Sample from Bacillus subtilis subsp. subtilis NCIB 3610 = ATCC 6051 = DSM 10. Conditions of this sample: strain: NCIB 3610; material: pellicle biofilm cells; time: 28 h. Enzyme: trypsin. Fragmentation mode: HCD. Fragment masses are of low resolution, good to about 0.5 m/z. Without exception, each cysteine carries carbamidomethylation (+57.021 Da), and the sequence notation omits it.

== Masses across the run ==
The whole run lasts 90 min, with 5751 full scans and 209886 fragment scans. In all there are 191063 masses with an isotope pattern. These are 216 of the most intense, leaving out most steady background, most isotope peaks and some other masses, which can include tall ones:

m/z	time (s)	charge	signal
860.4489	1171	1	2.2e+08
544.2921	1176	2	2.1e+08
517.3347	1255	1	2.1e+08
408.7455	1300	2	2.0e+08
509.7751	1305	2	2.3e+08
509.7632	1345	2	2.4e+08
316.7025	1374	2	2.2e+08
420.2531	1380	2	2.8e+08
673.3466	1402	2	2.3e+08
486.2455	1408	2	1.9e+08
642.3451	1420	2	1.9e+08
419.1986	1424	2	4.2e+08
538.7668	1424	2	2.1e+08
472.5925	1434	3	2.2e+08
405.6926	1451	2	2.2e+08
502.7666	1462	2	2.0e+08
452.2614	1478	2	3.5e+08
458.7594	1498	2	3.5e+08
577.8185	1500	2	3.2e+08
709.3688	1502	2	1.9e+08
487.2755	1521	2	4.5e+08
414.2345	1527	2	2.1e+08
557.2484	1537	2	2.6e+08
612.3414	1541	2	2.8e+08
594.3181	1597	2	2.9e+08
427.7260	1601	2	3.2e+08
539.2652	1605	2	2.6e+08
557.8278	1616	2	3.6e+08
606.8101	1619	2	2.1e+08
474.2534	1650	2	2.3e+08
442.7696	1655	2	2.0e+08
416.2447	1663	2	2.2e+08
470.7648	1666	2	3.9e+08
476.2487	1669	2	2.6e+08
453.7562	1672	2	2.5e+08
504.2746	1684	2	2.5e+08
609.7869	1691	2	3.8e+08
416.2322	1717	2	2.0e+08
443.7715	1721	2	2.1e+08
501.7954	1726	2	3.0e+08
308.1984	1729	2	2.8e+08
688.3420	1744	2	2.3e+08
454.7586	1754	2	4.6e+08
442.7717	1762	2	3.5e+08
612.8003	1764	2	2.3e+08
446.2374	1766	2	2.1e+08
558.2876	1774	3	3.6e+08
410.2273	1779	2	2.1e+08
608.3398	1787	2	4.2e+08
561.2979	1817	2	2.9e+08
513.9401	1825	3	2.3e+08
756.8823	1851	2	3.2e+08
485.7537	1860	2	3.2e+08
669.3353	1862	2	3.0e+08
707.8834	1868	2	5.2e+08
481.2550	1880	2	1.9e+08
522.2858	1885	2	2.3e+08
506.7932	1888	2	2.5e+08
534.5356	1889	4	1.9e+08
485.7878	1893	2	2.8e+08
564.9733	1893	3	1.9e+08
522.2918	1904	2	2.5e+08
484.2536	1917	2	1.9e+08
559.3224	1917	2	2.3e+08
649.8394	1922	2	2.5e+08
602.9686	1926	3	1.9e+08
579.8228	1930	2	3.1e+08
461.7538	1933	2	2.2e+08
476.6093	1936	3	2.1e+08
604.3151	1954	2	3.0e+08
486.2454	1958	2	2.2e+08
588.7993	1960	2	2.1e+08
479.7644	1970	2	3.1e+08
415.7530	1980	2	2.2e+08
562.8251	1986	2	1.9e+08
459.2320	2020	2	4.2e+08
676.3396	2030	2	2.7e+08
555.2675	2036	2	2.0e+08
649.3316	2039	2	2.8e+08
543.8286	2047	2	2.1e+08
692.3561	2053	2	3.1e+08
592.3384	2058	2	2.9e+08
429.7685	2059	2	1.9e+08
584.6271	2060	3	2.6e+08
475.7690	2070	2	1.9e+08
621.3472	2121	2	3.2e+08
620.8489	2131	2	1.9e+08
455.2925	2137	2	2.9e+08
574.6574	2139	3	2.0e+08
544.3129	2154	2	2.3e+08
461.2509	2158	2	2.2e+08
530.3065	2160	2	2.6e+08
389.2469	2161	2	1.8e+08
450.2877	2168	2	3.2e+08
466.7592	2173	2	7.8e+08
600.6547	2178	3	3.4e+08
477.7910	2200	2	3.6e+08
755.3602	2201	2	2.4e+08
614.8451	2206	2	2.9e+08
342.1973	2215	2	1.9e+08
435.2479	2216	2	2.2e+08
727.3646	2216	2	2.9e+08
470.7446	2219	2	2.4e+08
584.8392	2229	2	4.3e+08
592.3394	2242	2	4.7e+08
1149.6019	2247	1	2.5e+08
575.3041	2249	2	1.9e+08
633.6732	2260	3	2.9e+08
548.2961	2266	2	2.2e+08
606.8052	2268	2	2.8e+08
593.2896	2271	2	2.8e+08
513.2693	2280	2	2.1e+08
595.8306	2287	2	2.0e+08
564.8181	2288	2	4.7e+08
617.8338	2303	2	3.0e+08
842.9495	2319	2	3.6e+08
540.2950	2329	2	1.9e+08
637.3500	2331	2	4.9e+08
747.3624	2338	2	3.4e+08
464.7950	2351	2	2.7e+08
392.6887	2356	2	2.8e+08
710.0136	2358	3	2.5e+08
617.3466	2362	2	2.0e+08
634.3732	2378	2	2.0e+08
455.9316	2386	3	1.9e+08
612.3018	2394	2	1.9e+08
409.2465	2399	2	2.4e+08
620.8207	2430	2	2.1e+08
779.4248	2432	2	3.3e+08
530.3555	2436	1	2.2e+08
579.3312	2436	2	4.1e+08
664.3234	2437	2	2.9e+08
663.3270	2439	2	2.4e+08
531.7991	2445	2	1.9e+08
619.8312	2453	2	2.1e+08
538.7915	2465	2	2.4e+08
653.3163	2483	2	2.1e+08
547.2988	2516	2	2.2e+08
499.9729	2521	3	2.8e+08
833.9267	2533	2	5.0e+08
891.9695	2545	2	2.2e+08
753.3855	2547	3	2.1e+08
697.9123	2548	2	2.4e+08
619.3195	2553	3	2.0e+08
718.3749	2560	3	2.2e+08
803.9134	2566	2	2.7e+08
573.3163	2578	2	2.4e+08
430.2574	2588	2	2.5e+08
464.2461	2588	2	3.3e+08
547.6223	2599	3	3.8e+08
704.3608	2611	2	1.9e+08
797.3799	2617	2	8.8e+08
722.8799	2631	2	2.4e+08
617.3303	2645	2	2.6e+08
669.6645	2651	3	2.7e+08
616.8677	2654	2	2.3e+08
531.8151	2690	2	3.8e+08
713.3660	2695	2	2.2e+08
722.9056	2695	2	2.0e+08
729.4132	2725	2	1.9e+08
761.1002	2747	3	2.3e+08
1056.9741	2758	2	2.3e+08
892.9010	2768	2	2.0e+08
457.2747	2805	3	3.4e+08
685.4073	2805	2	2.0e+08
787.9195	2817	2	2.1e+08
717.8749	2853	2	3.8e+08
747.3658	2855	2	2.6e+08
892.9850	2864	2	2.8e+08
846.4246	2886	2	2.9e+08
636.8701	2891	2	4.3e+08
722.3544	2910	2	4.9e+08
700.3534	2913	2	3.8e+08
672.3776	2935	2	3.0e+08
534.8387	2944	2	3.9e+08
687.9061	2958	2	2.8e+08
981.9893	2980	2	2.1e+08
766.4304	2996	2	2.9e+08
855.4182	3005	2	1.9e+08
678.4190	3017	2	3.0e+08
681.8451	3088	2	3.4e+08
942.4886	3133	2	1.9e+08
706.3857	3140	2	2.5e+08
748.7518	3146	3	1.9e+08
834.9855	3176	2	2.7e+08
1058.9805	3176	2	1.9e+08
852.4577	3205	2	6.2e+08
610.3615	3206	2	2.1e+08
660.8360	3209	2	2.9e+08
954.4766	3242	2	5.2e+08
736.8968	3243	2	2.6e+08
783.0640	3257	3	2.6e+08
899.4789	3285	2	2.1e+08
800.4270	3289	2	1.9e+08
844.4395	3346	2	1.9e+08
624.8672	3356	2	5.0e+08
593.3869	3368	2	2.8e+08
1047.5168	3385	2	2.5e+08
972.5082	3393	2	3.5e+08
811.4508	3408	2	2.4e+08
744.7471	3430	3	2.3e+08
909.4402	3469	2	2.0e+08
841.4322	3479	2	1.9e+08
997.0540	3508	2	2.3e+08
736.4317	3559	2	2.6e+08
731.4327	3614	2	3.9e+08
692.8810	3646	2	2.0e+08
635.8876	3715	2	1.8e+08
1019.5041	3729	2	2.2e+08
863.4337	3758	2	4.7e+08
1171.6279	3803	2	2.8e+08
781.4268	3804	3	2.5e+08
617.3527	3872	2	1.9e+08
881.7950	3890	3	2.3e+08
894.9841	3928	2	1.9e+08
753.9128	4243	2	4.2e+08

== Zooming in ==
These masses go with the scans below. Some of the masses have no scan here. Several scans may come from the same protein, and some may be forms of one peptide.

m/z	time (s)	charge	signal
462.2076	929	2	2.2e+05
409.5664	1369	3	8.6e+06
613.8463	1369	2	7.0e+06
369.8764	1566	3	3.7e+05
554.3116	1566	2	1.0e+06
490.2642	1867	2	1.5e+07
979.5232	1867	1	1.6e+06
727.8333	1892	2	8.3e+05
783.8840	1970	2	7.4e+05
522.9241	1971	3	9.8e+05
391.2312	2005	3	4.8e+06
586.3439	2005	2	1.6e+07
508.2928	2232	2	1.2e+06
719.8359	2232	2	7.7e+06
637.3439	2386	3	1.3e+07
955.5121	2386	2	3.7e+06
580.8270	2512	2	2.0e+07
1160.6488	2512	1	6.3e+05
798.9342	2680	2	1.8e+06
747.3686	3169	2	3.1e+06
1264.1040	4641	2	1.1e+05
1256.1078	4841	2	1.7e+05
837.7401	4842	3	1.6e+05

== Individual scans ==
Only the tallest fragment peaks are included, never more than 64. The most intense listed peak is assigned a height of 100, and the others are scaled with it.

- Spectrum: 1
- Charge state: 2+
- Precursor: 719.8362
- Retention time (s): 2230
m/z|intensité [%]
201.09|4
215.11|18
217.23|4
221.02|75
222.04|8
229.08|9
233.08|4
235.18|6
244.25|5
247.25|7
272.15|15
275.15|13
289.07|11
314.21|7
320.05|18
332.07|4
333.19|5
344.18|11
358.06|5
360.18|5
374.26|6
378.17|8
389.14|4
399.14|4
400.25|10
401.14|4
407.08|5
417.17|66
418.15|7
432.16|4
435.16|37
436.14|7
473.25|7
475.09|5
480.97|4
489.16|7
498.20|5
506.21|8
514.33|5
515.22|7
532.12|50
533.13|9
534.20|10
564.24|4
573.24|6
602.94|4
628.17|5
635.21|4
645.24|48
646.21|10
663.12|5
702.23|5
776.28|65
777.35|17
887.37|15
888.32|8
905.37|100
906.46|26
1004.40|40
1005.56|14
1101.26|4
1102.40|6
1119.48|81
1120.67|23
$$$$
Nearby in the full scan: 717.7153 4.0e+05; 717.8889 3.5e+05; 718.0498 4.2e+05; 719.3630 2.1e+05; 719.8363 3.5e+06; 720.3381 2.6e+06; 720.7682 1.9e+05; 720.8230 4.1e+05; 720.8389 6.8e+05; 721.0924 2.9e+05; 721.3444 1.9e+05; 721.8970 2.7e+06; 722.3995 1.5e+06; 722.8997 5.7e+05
Proposed peptide: GYVDVEMIDQNR - near certain, 99%
Source protein: Glycine betaine/carnitine/choline transport ATP-binding protein OpuCA (opuCA, O34992)
Annotation: 289.07 = y2, 417.17 = y3, 532.12 = y4, 645.24 = y5, 776.28 = y6, 905.37 = y7, 1004.40 = y8, 1119.48 = y9, 221.02 = b2, 320.05 = b3, 435.16 = b4, 534.20 = b5, 663.12 = b6, 272.15 = y2-NH3, 399.14 = y3-H2O, 515.22 = y4-NH3, 628.17 = y5-NH3, 887.37 = y7-H2O, 1102.40 = y9-NH3, 407.08 = a4, 506.21 = a5, 635.21 = a6, 418.15 = y3 13C, 436.14 = b4 13C, 533.13 = y4 13C, 646.21 = y5 13C, 777.35 = y6 13C, 906.46 = y7 13C, 1005.56 = y8 13C, 1120.67 = y9 13C

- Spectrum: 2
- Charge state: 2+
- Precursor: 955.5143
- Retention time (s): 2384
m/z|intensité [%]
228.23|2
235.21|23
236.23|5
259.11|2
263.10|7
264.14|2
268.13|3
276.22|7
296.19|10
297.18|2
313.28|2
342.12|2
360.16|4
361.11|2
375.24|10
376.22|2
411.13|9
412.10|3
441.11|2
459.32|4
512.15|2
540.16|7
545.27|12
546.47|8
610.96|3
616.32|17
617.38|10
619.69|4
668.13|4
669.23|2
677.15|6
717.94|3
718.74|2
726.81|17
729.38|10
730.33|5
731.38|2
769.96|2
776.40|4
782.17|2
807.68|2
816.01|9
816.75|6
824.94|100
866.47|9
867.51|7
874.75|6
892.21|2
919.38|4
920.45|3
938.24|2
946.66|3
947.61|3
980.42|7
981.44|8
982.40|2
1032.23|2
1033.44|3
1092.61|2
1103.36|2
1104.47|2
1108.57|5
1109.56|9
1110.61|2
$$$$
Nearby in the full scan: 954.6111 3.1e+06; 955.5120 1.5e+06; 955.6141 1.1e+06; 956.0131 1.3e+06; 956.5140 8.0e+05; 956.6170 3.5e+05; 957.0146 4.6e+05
Proposed peptide: YVPVVDEQNHLAGIVTR - near certain, 99%
Source protein: Glycine betaine/carnitine/choline transport ATP-binding protein OpuCA (opuCA, O34992)
Annotation: 276.22 = y2, 375.24 = y3, 545.27 = y5, 616.32 = y6, 729.38 = y7, 866.47 = y8, 980.42 = y9, 1108.57 = y10, 726.81 = y13 2+, 824.94 = y15 2+, 263.10 = b2, 360.16 = b3, 459.32 = b4, 259.11 = y2-NH3, 342.12 = b3-H2O, 441.11 = b4-H2O, 235.21 = a2, 376.22 = y3 13C, 730.33 = y7 13C

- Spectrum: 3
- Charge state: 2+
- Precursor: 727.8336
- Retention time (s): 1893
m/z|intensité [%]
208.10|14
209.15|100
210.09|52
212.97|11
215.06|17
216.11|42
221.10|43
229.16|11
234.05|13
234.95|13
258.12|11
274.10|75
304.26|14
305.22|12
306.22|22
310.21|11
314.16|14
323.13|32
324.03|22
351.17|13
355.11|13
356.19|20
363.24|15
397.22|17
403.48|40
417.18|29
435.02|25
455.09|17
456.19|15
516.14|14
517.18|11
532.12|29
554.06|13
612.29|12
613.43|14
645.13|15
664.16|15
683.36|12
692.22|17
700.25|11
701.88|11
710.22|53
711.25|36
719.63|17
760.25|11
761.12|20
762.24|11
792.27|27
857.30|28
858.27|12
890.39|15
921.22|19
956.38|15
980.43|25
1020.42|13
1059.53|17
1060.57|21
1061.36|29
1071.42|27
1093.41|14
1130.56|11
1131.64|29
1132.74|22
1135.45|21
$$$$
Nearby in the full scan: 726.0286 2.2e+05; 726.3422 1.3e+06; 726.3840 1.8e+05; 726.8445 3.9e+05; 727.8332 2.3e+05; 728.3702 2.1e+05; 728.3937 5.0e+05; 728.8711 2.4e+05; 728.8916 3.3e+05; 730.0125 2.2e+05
Against scan 1, the neutral mass is about 15.99 Da heavier. Recurring here: scan 1's b2, b4, y3 and y4. Moved by the same mass: scan 1's y7 to 921.22, y8 to 1020.42, y9 to 1135.45.
Proposed peptide: GYVDVEM(ox)IDQNR - very likely, 90%
Source protein: Glycine betaine/carnitine/choline transport ATP-binding protein OpuCA (opuCA, O34992)
Annotation: 417.18 = y3, 532.12 = y4, 921.22 = y7, 1020.42 = y8, 1135.45 = y9, 221.10 = b2, 435.02 = b4, 516.14 = b5-H2O, 645.13 = y5 or b6-H2O, 792.27 = y6 or b7-H2O

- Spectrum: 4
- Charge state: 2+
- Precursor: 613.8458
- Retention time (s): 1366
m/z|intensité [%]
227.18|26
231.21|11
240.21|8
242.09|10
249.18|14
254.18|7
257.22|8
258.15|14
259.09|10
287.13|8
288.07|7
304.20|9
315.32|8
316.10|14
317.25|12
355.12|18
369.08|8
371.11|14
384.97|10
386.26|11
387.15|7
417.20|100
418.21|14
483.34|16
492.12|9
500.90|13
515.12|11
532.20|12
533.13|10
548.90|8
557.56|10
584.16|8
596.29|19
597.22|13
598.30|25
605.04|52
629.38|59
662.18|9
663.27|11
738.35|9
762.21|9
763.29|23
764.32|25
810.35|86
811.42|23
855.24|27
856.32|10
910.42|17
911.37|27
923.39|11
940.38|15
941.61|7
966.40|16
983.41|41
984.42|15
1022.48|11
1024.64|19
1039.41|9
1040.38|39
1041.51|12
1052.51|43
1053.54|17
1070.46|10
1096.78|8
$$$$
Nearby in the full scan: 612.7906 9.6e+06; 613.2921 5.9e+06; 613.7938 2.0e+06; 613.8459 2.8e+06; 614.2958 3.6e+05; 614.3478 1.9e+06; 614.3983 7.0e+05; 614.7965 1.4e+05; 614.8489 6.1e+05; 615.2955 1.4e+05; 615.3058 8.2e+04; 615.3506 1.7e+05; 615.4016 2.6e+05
Proposed peptide: LIQSRPDIER - near certain, 99%
Source protein: Glycine betaine/carnitine/choline transport ATP-binding protein OpuCA (opuCA, O34992)
Annotation: 304.20 = y2, 417.20 = y3, 532.20 = y4, 629.38 = y5, 315.32 = y5 2+, 500.90 = y8 2+, 227.18 = b2, 355.12 = b3, 598.30 = b5, 810.35 = b7, 923.39 = b8, 1052.51 = b9, 287.13 = y2-NH3, 983.41 = y8-NH3, 605.04 = p-H2O 2+, 418.21 = y3 13C, 811.42 = b7 13C, 984.42 = y8-NH3 13C, 1053.54 = b9 13C

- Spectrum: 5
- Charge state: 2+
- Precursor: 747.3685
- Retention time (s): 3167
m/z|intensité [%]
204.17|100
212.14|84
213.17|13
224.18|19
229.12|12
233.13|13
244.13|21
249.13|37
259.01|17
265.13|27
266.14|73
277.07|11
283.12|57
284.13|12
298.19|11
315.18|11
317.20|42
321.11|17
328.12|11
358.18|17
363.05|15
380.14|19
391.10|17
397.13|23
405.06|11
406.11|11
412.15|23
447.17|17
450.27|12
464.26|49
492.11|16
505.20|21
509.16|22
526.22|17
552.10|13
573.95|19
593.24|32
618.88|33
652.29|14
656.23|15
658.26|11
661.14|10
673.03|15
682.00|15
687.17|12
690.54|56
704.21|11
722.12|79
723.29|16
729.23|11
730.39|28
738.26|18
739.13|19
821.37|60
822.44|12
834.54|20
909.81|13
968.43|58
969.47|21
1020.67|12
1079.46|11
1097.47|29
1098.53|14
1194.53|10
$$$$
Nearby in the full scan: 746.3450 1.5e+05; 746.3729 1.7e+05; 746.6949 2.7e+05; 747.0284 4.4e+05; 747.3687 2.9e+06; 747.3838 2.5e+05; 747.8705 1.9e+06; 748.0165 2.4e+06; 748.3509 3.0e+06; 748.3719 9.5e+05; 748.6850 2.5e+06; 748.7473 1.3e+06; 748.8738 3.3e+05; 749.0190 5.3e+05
Proposed peptide: NPANEFVEEFIGK - near certain, 99%
Source protein: Glycine betaine/carnitine/choline transport ATP-binding protein OpuCA (opuCA, O34992)
Annotation: 204.17 = y2, 317.20 = y3, 464.26 = y4, 593.24 = y5, 722.12 = y6, 821.37 = y7, 968.43 = y8, 1097.47 = y9, 690.54 = y12 2+, 212.14 = b2, 283.12 = b3, 397.13 = b4, 526.22 = b5, 447.17 = y4-NH3, 1079.46 = y9-H2O, 1194.53 = y10-NH3, 265.13 = b3-H2O, 266.14 = b3-NH3, 380.14 = b4-NH3, 509.16 = b5-NH3, 656.23 = b6-NH3, 738.26 = p-H2O 2+, 723.29 = y6 13C, 822.44 = y7 13C, 969.47 = y8 13C, 1098.53 = y9 13C

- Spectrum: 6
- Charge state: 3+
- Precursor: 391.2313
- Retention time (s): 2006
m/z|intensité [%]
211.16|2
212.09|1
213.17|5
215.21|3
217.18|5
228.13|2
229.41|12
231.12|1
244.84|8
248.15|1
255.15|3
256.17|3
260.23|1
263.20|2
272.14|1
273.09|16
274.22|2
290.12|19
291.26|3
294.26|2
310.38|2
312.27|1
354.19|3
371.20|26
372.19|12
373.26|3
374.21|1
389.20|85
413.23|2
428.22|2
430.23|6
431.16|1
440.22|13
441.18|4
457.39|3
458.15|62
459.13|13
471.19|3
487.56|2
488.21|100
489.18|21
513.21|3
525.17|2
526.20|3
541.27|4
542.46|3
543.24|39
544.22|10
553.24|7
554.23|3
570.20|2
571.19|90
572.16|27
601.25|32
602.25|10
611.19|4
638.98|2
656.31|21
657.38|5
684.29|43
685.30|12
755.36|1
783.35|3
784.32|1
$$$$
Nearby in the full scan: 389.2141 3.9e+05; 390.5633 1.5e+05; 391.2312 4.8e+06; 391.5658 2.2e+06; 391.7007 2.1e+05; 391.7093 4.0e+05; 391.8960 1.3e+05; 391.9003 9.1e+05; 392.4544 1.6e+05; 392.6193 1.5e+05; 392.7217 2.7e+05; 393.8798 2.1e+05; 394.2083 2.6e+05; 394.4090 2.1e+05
Proposed peptide: RVDSLLVVDR - near certain, 99%
Source protein: Glycine betaine/carnitine/choline transport ATP-binding protein OpuCA (opuCA, O34992)
Annotation: 290.12 = y2, 389.20 = y3, 488.21 = y4, 601.25 = y5, 256.17 = b2, 371.20 = b3, 458.15 = b4, 229.41 = b4 2+, 571.19 = b5, 684.29 = b6, 783.35 = b7, 273.09 = y2-NH3, 471.19 = y4-NH3, 354.19 = b3-NH3, 440.22 = b4-H2O, 553.24 = b5-H2O, 459.13 = b4 13C, 489.18 = y4 13C, 572.16 = b5 13C, 602.25 = y5 13C, 685.30 = b6 13C, 784.32 = b7 13C

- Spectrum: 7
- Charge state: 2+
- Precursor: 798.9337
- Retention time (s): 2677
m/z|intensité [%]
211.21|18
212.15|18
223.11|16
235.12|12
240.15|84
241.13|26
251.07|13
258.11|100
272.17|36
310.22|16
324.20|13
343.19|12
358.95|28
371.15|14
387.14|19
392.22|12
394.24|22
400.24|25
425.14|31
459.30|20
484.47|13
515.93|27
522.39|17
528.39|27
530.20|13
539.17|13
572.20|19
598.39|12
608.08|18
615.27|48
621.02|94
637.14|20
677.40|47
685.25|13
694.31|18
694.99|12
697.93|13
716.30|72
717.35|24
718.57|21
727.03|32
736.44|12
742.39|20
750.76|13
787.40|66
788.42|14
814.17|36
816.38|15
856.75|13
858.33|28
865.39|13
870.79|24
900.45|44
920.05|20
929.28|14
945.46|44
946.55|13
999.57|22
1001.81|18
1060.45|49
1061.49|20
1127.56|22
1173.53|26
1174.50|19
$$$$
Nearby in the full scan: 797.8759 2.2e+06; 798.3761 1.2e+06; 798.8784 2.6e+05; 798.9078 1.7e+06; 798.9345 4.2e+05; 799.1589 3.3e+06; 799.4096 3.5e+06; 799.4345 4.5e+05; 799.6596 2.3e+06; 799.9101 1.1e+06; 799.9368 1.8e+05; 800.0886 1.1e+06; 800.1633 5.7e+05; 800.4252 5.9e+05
Proposed peptide: AGEIVQVGTPDEILR - near certain, 99%
Source protein: Glycine betaine/carnitine/choline transport ATP-binding protein OpuCA (opuCA, O34992)
Annotation: 530.20 = y4, 742.39 = y6, 900.45 = y8, 999.57 = y9, 1127.56 = y10, 258.11 = b3, 371.15 = b4, 598.39 = b6, 240.15 = b3-H2O, 736.44 = b8-H2O, 343.19 = a4

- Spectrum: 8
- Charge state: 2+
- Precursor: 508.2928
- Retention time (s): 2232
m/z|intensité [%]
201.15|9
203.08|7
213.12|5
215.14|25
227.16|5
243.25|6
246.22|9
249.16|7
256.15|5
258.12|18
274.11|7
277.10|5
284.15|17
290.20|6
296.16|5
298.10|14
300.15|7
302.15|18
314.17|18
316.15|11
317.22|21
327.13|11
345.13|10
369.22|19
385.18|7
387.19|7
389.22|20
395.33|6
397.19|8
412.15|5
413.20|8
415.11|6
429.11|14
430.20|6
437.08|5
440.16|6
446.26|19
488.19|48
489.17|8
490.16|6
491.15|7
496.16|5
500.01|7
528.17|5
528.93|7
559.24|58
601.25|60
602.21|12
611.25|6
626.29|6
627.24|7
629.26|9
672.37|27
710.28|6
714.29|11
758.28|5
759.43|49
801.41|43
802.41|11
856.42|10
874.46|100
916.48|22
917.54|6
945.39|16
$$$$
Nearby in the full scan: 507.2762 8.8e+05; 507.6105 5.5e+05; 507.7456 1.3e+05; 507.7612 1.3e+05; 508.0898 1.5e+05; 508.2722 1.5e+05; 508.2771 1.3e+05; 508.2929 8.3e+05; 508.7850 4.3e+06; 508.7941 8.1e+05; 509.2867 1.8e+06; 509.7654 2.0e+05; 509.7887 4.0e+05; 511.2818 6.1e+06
Against scan 6, the neutral mass is about 156.10 Da lighter. Shared peaks include that scan's y2, y3, y4 and y5. Moved by the same mass: that scan's b3 to 215.14 (b2 here), b4 to 302.15 (b3 here), b5 to 415.11 (b4 here), b6 to 528.17 (b5 here), b7 to 627.24 (b6 here).
Proposed peptide: VDSLLVVDR - near certain, 99%
Source protein: Glycine betaine/carnitine/choline transport ATP-binding protein OpuCA (opuCA, O34992)
Annotation: 290.20 = y2, 389.22 = y3, 488.19 = y4, 601.25 = y5, 714.29 = y6, 801.41 = y7, 916.48 = y8, 215.14 = b2, 302.15 = b3, 415.11 = b4, 528.17 = b5, 627.24 = b6, 284.15 = b3-H2O, 397.19 = b4-H2O, 274.11 = a3, 387.19 = a4, 489.17 = y4 13C, 602.21 = y5 13C, 802.41 = y7 13C, 917.54 = y8 13C

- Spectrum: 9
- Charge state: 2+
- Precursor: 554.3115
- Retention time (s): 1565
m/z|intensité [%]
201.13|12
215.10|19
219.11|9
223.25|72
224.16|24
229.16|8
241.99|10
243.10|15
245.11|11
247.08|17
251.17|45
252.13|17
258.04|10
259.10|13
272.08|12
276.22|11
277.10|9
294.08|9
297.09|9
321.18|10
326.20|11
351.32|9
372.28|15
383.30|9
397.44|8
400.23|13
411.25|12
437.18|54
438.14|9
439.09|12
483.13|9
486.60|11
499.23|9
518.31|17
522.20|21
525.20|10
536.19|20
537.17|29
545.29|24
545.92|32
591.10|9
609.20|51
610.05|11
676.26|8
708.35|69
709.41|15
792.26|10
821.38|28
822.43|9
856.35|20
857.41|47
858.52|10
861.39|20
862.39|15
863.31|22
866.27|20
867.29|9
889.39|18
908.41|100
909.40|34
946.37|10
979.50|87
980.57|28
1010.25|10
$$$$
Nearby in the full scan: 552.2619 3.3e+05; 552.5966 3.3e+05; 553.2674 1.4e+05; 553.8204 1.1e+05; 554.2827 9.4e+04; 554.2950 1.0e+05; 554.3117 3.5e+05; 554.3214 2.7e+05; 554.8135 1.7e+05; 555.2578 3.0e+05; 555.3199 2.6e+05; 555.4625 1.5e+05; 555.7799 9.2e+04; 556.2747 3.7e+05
Proposed peptide: KASIVGDVYR - near certain, 99%
Source protein: Glycine betaine/carnitine/choline transport ATP-binding protein OpuCA (opuCA, O34992)
Annotation: 437.18 = y3, 609.20 = y5, 708.35 = y6, 821.38 = y7, 411.25 = y7 2+, 908.41 = y8, 979.50 = y9, 400.23 = b4, 499.23 = b5, 259.10 = a3, 372.28 = a4, 545.29 = p-H2O 2+, 438.14 = y3 13C, 610.05 = y5 13C, 709.41 = y6 13C, 822.43 = y7 13C, 909.40 = y8 13C, 980.57 = y9 13C

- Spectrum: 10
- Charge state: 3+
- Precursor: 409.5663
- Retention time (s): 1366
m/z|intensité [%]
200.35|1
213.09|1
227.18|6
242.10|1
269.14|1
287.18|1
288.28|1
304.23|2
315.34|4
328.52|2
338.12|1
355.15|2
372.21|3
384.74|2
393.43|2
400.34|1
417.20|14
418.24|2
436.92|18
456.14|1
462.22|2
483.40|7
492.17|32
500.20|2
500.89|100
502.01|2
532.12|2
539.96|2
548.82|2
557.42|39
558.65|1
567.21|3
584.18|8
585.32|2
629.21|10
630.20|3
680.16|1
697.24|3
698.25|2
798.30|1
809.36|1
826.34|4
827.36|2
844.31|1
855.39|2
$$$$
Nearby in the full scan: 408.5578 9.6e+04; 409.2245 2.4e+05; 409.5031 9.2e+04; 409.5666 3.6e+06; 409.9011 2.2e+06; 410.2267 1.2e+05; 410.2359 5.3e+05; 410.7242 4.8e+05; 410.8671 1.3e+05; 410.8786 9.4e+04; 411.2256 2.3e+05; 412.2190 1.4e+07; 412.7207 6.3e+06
Same neutral mass as scan 4, at another charge and at about the same time. Recurring here: that scan's b2, y3, y5, y5 2+ and y8 2+.
Proposed peptide: LIQSRPDIER - near certain, 99%
Source protein: Glycine betaine/carnitine/choline transport ATP-binding protein OpuCA (opuCA, O34992)
Annotation: 417.20 = y3, 629.21 = y5, 315.34 = y5 2+, 436.92 = y7 2+, 500.89 = y8 2+, 557.42 = y9 2+, 227.18 = b2, 462.22 = b8 2+, 855.39 = y7-NH3, 492.17 = y8-H2O 2+ or y8-NH3 2+, 418.24 = y3 13C, 630.20 = y5 13C

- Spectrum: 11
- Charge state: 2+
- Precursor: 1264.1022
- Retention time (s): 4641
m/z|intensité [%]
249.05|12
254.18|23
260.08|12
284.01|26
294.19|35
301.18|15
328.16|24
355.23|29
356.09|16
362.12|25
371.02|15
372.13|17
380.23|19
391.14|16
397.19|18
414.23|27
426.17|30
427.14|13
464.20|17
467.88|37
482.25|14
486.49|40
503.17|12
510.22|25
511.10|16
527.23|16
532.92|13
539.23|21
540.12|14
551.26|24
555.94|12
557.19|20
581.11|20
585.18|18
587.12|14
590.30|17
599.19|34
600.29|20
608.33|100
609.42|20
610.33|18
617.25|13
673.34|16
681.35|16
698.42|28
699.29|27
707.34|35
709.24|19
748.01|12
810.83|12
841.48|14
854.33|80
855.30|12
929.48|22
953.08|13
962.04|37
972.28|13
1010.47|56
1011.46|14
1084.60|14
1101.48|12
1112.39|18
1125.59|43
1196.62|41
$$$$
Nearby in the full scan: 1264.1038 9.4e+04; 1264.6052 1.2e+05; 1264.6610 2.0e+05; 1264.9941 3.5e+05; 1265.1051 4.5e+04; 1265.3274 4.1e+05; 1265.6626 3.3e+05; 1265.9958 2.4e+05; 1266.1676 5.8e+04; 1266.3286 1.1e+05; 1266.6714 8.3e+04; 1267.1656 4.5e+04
Proposed peptide: ASLVDIVYDSIWGDEENQLM(ox)TI - toss-up, 60%
Source protein: Glycine betaine/carnitine/choline transport ATP-binding protein OpuCA (opuCA, O34992), if the peptide is right
Annotation: 380.23 = y3, 486.49 = b5, 599.19 = b6, 698.42 = b7, 362.12 = y3-H2O, 254.18 = b3-H2O

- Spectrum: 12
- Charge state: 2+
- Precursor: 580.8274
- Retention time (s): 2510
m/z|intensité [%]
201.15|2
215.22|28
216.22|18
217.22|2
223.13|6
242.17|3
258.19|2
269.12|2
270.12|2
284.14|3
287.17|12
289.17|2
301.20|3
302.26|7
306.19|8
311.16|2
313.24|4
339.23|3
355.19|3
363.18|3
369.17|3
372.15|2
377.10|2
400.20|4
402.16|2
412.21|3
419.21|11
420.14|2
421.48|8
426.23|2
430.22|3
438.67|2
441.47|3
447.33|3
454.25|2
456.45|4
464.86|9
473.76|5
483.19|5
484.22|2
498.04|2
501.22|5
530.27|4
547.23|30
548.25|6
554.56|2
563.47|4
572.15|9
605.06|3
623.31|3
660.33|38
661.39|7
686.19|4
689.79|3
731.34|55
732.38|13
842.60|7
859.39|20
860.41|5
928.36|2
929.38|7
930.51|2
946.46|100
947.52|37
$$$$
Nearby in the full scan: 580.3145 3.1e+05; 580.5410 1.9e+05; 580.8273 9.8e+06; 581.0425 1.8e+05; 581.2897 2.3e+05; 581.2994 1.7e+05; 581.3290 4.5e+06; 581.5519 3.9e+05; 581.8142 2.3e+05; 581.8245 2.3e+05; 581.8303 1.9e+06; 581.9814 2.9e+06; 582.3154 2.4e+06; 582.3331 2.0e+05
Proposed peptide: TLSQAIQLMR - near certain, 99%
Source protein: Glycine betaine/carnitine/choline transport ATP-binding protein OpuCA (opuCA, O34992)
Annotation: 306.19 = y2, 419.21 = y3, 547.23 = y4, 660.33 = y5, 731.34 = y6, 859.39 = y7, 946.46 = y8, 215.22 = b2, 302.26 = b3, 430.22 = b4, 501.22 = b5, 289.17 = y2-NH3, 928.36 = y8-H2O, 464.86 = y8-H2O 2+, 284.14 = b3-H2O, 412.21 = b4-H2O, 483.19 = b5-H2O, 420.14 = y3 13C, 548.25 = y4 13C, 661.39 = y5 13C, 732.38 = y6 13C, 860.41 = y7 13C, 947.52 = y8 13C

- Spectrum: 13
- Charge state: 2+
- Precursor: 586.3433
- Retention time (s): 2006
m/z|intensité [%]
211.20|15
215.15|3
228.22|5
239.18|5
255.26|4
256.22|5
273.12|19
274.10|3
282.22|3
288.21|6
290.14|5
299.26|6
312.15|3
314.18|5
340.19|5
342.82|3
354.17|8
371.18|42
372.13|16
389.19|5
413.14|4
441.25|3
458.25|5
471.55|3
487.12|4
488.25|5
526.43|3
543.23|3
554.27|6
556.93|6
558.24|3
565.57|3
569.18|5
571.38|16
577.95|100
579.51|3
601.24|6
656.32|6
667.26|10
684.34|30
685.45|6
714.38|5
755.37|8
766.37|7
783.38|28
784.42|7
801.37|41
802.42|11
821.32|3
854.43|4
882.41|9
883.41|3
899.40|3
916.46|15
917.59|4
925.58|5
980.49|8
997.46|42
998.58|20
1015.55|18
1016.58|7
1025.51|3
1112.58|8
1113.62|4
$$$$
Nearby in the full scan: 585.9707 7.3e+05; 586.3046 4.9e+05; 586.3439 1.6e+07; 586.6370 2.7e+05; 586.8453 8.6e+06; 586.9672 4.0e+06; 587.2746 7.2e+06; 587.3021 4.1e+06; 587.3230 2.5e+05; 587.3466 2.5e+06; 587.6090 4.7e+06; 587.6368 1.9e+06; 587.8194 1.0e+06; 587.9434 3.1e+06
Same neutral mass as scan 6, in a different charge state and at about the same time. The peaks in common include that scan's b4, b5, b6, b7, y2, y3, y4 and y5.
Proposed peptide: RVDSLLVVDR - near certain, 99%
Source protein: Glycine betaine/carnitine/choline transport ATP-binding protein OpuCA (opuCA, O34992)
Annotation: 290.14 = y2, 389.19 = y3, 488.25 = y4, 601.24 = y5, 714.38 = y6, 801.37 = y7, 916.46 = y8, 1015.55 = y9, 256.22 = b2, 371.18 = b3, 458.25 = b4, 571.38 = b5, 684.34 = b6, 783.38 = b7, 882.41 = b8, 997.46 = b9, 273.12 = y2-NH3, 899.40 = y8-NH3, 239.18 = b2-NH3, 354.17 = b3-NH3, 441.25 = b4-NH3, 554.27 = b5-NH3, 667.26 = b6-NH3, 766.37 = b7-NH3, 980.49 = b9-NH3, 228.22 = a2, 543.23 = a5, 656.32 = a6, 755.37 = a7, 685.45 = b6 13C, 802.42 = y7 13C, 883.41 = b8 13C, 917.59 = y8 13C, 998.58 = b9 13C, 1016.58 = y9 13C

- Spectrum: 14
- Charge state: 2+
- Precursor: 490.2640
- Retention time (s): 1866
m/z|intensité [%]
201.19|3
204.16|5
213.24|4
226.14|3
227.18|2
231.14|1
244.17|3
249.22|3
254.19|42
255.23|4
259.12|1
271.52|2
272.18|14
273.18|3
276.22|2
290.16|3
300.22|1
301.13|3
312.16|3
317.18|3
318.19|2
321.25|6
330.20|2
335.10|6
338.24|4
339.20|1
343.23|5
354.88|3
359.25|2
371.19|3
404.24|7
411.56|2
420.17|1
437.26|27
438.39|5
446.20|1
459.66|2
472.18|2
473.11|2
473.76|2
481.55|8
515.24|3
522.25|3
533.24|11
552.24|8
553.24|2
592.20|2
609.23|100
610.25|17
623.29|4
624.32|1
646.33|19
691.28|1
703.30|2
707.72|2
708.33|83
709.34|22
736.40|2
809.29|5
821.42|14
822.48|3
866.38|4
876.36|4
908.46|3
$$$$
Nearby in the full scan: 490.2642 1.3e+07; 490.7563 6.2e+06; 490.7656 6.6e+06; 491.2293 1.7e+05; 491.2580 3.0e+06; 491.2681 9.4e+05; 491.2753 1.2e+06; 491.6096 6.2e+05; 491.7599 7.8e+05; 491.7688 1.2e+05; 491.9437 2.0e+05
Compared with scan 9, the neutral mass is about 128.10 Da lighter. The peaks in common include scan 9's y3, y5, y6, y7 and y8. Shifted by that mass: scan 9's b4 to 272.18 (b3 here), b5 to 371.19 (b4 here).
Proposed peptide: ASIVGDVYR - near certain, 99%
Source protein: Glycine betaine/carnitine/choline transport ATP-binding protein OpuCA (opuCA, O34992)
Annotation: 338.24 = y2, 437.26 = y3, 552.24 = y4, 609.23 = y5, 708.33 = y6, 821.42 = y7, 908.46 = y8, 272.18 = b3, 371.19 = b4, 254.19 = b3-H2O, 244.17 = a3, 343.23 = a4, 515.24 = a6, 481.55 = p-H2O 2+, 438.39 = y3 13C, 553.24 = y4 13C, 610.25 = y5 13C, 709.34 = y6 13C, 822.48 = y7 13C

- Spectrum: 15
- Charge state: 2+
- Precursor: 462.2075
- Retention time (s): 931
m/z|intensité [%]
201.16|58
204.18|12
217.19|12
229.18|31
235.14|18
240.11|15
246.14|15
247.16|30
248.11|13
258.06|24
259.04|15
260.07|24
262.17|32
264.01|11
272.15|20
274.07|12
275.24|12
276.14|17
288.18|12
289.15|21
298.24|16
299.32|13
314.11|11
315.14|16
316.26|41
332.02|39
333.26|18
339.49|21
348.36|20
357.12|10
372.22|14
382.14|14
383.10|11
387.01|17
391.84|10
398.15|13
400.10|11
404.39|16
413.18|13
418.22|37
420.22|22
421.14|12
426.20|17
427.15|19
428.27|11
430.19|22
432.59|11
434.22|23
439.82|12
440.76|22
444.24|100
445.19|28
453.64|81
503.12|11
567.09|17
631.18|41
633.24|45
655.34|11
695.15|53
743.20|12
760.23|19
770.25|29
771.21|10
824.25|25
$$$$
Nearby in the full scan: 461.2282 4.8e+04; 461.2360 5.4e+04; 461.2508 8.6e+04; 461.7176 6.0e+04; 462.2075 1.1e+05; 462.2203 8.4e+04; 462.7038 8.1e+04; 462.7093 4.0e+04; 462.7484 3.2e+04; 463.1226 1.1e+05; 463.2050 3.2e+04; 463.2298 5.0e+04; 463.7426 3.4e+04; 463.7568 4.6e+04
Proposed peptide: VEQM(ox)MNR - very likely, 90%; else VEQMM(ox)NR - long shot, 10%
Source protein: Glycine betaine/carnitine/choline transport ATP-binding protein OpuCA (opuCA, O34992)
Annotation (top candidate): 289.15 = y2, 420.22 = y3, 567.09 = y4, 695.15 = y5, 348.36 = y5 2+, 824.25 = y6, 229.18 = b2, 357.12 = b3, 272.15 = y2-NH3, 201.16 = a2

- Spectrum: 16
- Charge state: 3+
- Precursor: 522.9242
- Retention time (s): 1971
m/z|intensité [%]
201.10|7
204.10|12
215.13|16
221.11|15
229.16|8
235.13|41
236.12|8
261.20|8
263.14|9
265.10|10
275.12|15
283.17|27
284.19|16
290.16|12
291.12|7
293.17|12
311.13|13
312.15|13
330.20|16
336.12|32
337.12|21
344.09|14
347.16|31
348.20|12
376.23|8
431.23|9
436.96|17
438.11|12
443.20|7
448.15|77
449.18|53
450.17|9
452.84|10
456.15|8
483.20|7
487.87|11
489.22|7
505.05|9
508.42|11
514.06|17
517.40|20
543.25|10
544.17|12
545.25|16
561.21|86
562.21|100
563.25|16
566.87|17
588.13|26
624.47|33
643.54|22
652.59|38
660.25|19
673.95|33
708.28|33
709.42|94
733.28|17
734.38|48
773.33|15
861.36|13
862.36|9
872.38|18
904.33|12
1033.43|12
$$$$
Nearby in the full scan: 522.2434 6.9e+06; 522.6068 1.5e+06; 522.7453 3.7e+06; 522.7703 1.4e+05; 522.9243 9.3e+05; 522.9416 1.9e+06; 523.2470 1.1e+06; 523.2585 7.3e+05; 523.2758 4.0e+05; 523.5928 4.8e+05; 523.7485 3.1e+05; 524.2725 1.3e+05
Relative to scan 1, the neutral mass is about 128.09 Da heavier. Shared peaks include that scan's b2. Shifted by that mass: scan 1's y3 to 545.25 (y4 here), y4 to 660.25 (y5 here), y5 to 773.33 (y6 here), y6 to 904.33 (y7 here), y7 to 1033.43 (y8 here).
Proposed peptide: GYVDVEMIDQNRK - very likely, 90%
Source protein: Glycine betaine/carnitine/choline transport ATP-binding protein OpuCA (opuCA, O34992)
Annotation: 545.25 = y4, 660.25 = y5, 773.33 = y6, 904.33 = y7, 452.84 = y7 2+, 1033.43 = y8, 624.47 = y10 2+, 673.95 = y11 2+, 221.11 = b2, 566.87 = y9 2+ or b10-H2O 2+

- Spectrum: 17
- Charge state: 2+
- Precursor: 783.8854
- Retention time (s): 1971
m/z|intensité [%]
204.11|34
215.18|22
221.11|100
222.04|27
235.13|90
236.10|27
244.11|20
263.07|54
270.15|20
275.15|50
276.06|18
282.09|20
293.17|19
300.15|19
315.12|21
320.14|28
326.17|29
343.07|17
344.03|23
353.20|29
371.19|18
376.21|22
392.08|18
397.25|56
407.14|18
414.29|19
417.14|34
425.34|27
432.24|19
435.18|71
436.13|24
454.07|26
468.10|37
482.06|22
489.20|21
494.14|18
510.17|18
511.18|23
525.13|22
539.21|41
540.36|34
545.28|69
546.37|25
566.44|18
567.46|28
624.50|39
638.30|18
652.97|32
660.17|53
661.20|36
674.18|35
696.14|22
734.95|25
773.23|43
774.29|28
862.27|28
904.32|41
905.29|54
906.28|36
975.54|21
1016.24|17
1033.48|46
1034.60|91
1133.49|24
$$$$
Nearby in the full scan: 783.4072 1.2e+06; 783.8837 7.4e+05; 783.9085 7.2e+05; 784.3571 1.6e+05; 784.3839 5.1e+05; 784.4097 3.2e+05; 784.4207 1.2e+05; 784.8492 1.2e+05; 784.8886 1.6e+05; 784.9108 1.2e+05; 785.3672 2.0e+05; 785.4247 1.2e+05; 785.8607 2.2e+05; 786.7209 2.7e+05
Same neutral mass as scan 16, at another charge and at about the same time. Recurring here: that scan's b2, y4, y5, y6, y7, y8, y10 2+ and y11 2+.
Proposed peptide: GYVDVEMIDQNRK - near certain, 99%
Source protein: Glycine betaine/carnitine/choline transport ATP-binding protein OpuCA (opuCA, O34992)
Annotation: 417.14 = y3, 545.28 = y4, 660.17 = y5, 773.23 = y6, 904.32 = y7, 1033.48 = y8, 624.50 = y10 2+, 674.18 = y11 2+, 221.11 = b2, 320.14 = b3, 435.18 = b4, 1133.49 = b10-NH3, 407.14 = a4, 436.13 = b4 13C, 546.37 = y4 13C, 774.29 = y6 13C

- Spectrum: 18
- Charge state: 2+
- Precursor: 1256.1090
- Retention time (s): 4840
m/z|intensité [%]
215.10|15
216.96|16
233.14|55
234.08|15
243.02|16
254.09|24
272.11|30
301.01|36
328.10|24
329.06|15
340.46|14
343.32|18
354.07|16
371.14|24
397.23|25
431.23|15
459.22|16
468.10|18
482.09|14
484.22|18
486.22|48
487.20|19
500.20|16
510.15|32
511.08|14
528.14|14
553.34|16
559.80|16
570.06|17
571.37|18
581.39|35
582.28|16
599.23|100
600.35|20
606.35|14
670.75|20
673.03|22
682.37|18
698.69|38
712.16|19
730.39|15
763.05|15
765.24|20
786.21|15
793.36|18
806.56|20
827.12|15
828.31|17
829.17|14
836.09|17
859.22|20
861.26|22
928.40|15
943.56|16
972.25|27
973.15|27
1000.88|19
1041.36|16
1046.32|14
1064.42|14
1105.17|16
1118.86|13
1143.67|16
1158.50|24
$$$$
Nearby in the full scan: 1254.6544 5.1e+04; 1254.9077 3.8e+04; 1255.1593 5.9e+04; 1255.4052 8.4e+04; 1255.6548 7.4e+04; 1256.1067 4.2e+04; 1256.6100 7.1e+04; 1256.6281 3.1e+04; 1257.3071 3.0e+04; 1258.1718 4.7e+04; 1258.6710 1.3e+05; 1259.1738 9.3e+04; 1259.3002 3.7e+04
Proposed peptide: ASLVDIVYDSIWGDEENQLMTI - very likely, 90%
Source protein: Glycine betaine/carnitine/choline transport ATP-binding protein OpuCA (opuCA, O34992)
Annotation: 233.14 = y2, 272.11 = b3, 371.14 = b4, 486.22 = b5, 599.23 = b6, 215.10 = y2-H2O, 459.22 = y4-H2O, 254.09 = b3-H2O, 581.39 = b6-H2O, 1158.50 = b11-H2O, 571.37 = a6, 487.20 = b5 13C, 582.28 = b6-H2O 13C, 600.35 = b6 13C

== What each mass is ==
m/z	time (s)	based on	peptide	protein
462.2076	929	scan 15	VEQM(ox)MNR (site uncertain)	opuCA
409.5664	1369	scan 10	LIQSRPDIER	opuCA
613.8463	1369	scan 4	LIQSRPDIER	opuCA
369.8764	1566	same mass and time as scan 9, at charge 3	KASIVGDVYR	opuCA
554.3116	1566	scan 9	KASIVGDVYR	opuCA
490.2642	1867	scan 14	ASIVGDVYR	opuCA
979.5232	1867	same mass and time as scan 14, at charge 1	ASIVGDVYR	opuCA
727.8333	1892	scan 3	GYVDVEM(ox)IDQNR	opuCA
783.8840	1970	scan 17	GYVDVEMIDQNRK	opuCA
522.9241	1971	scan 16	GYVDVEMIDQNRK	opuCA
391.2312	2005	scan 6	RVDSLLVVDR	opuCA
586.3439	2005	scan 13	RVDSLLVVDR	opuCA
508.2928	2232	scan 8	VDSLLVVDR	opuCA
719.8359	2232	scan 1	GYVDVEMIDQNR	opuCA
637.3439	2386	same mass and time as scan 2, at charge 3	YVPVVDEQNHLAGIVTR	opuCA
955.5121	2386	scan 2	YVPVVDEQNHLAGIVTR	opuCA
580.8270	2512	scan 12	TLSQAIQLMR	opuCA
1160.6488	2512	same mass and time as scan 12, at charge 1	TLSQAIQLMR	opuCA
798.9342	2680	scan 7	AGEIVQVGTPDEILR	opuCA
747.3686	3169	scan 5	NPANEFVEEFIGK	opuCA
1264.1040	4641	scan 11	ASLVDIVYDSIWGDEENQLM(ox)TI (uncertain)	opuCA, if the peptide is right
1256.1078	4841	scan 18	ASLVDIVYDSIWGDEENQLMTI	opuCA
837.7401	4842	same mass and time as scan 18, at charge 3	ASLVDIVYDSIWGDEENQLMTI	opuCA

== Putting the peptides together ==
- Scans 1, 2, 3, 4, 5, 6, 7, 8, 9, 10, 12, 13, 14, 15, 16, 17 and 18: 13 peptides of Glycine betaine/carnitine/choline transport ATP-binding protein OpuCA (opuCA, O34992). These scans cover residues 211-238, 241-257, 267-276, 279-288, 294-316 and 342-380 of its 380 residues. Scan 11 may belong here too.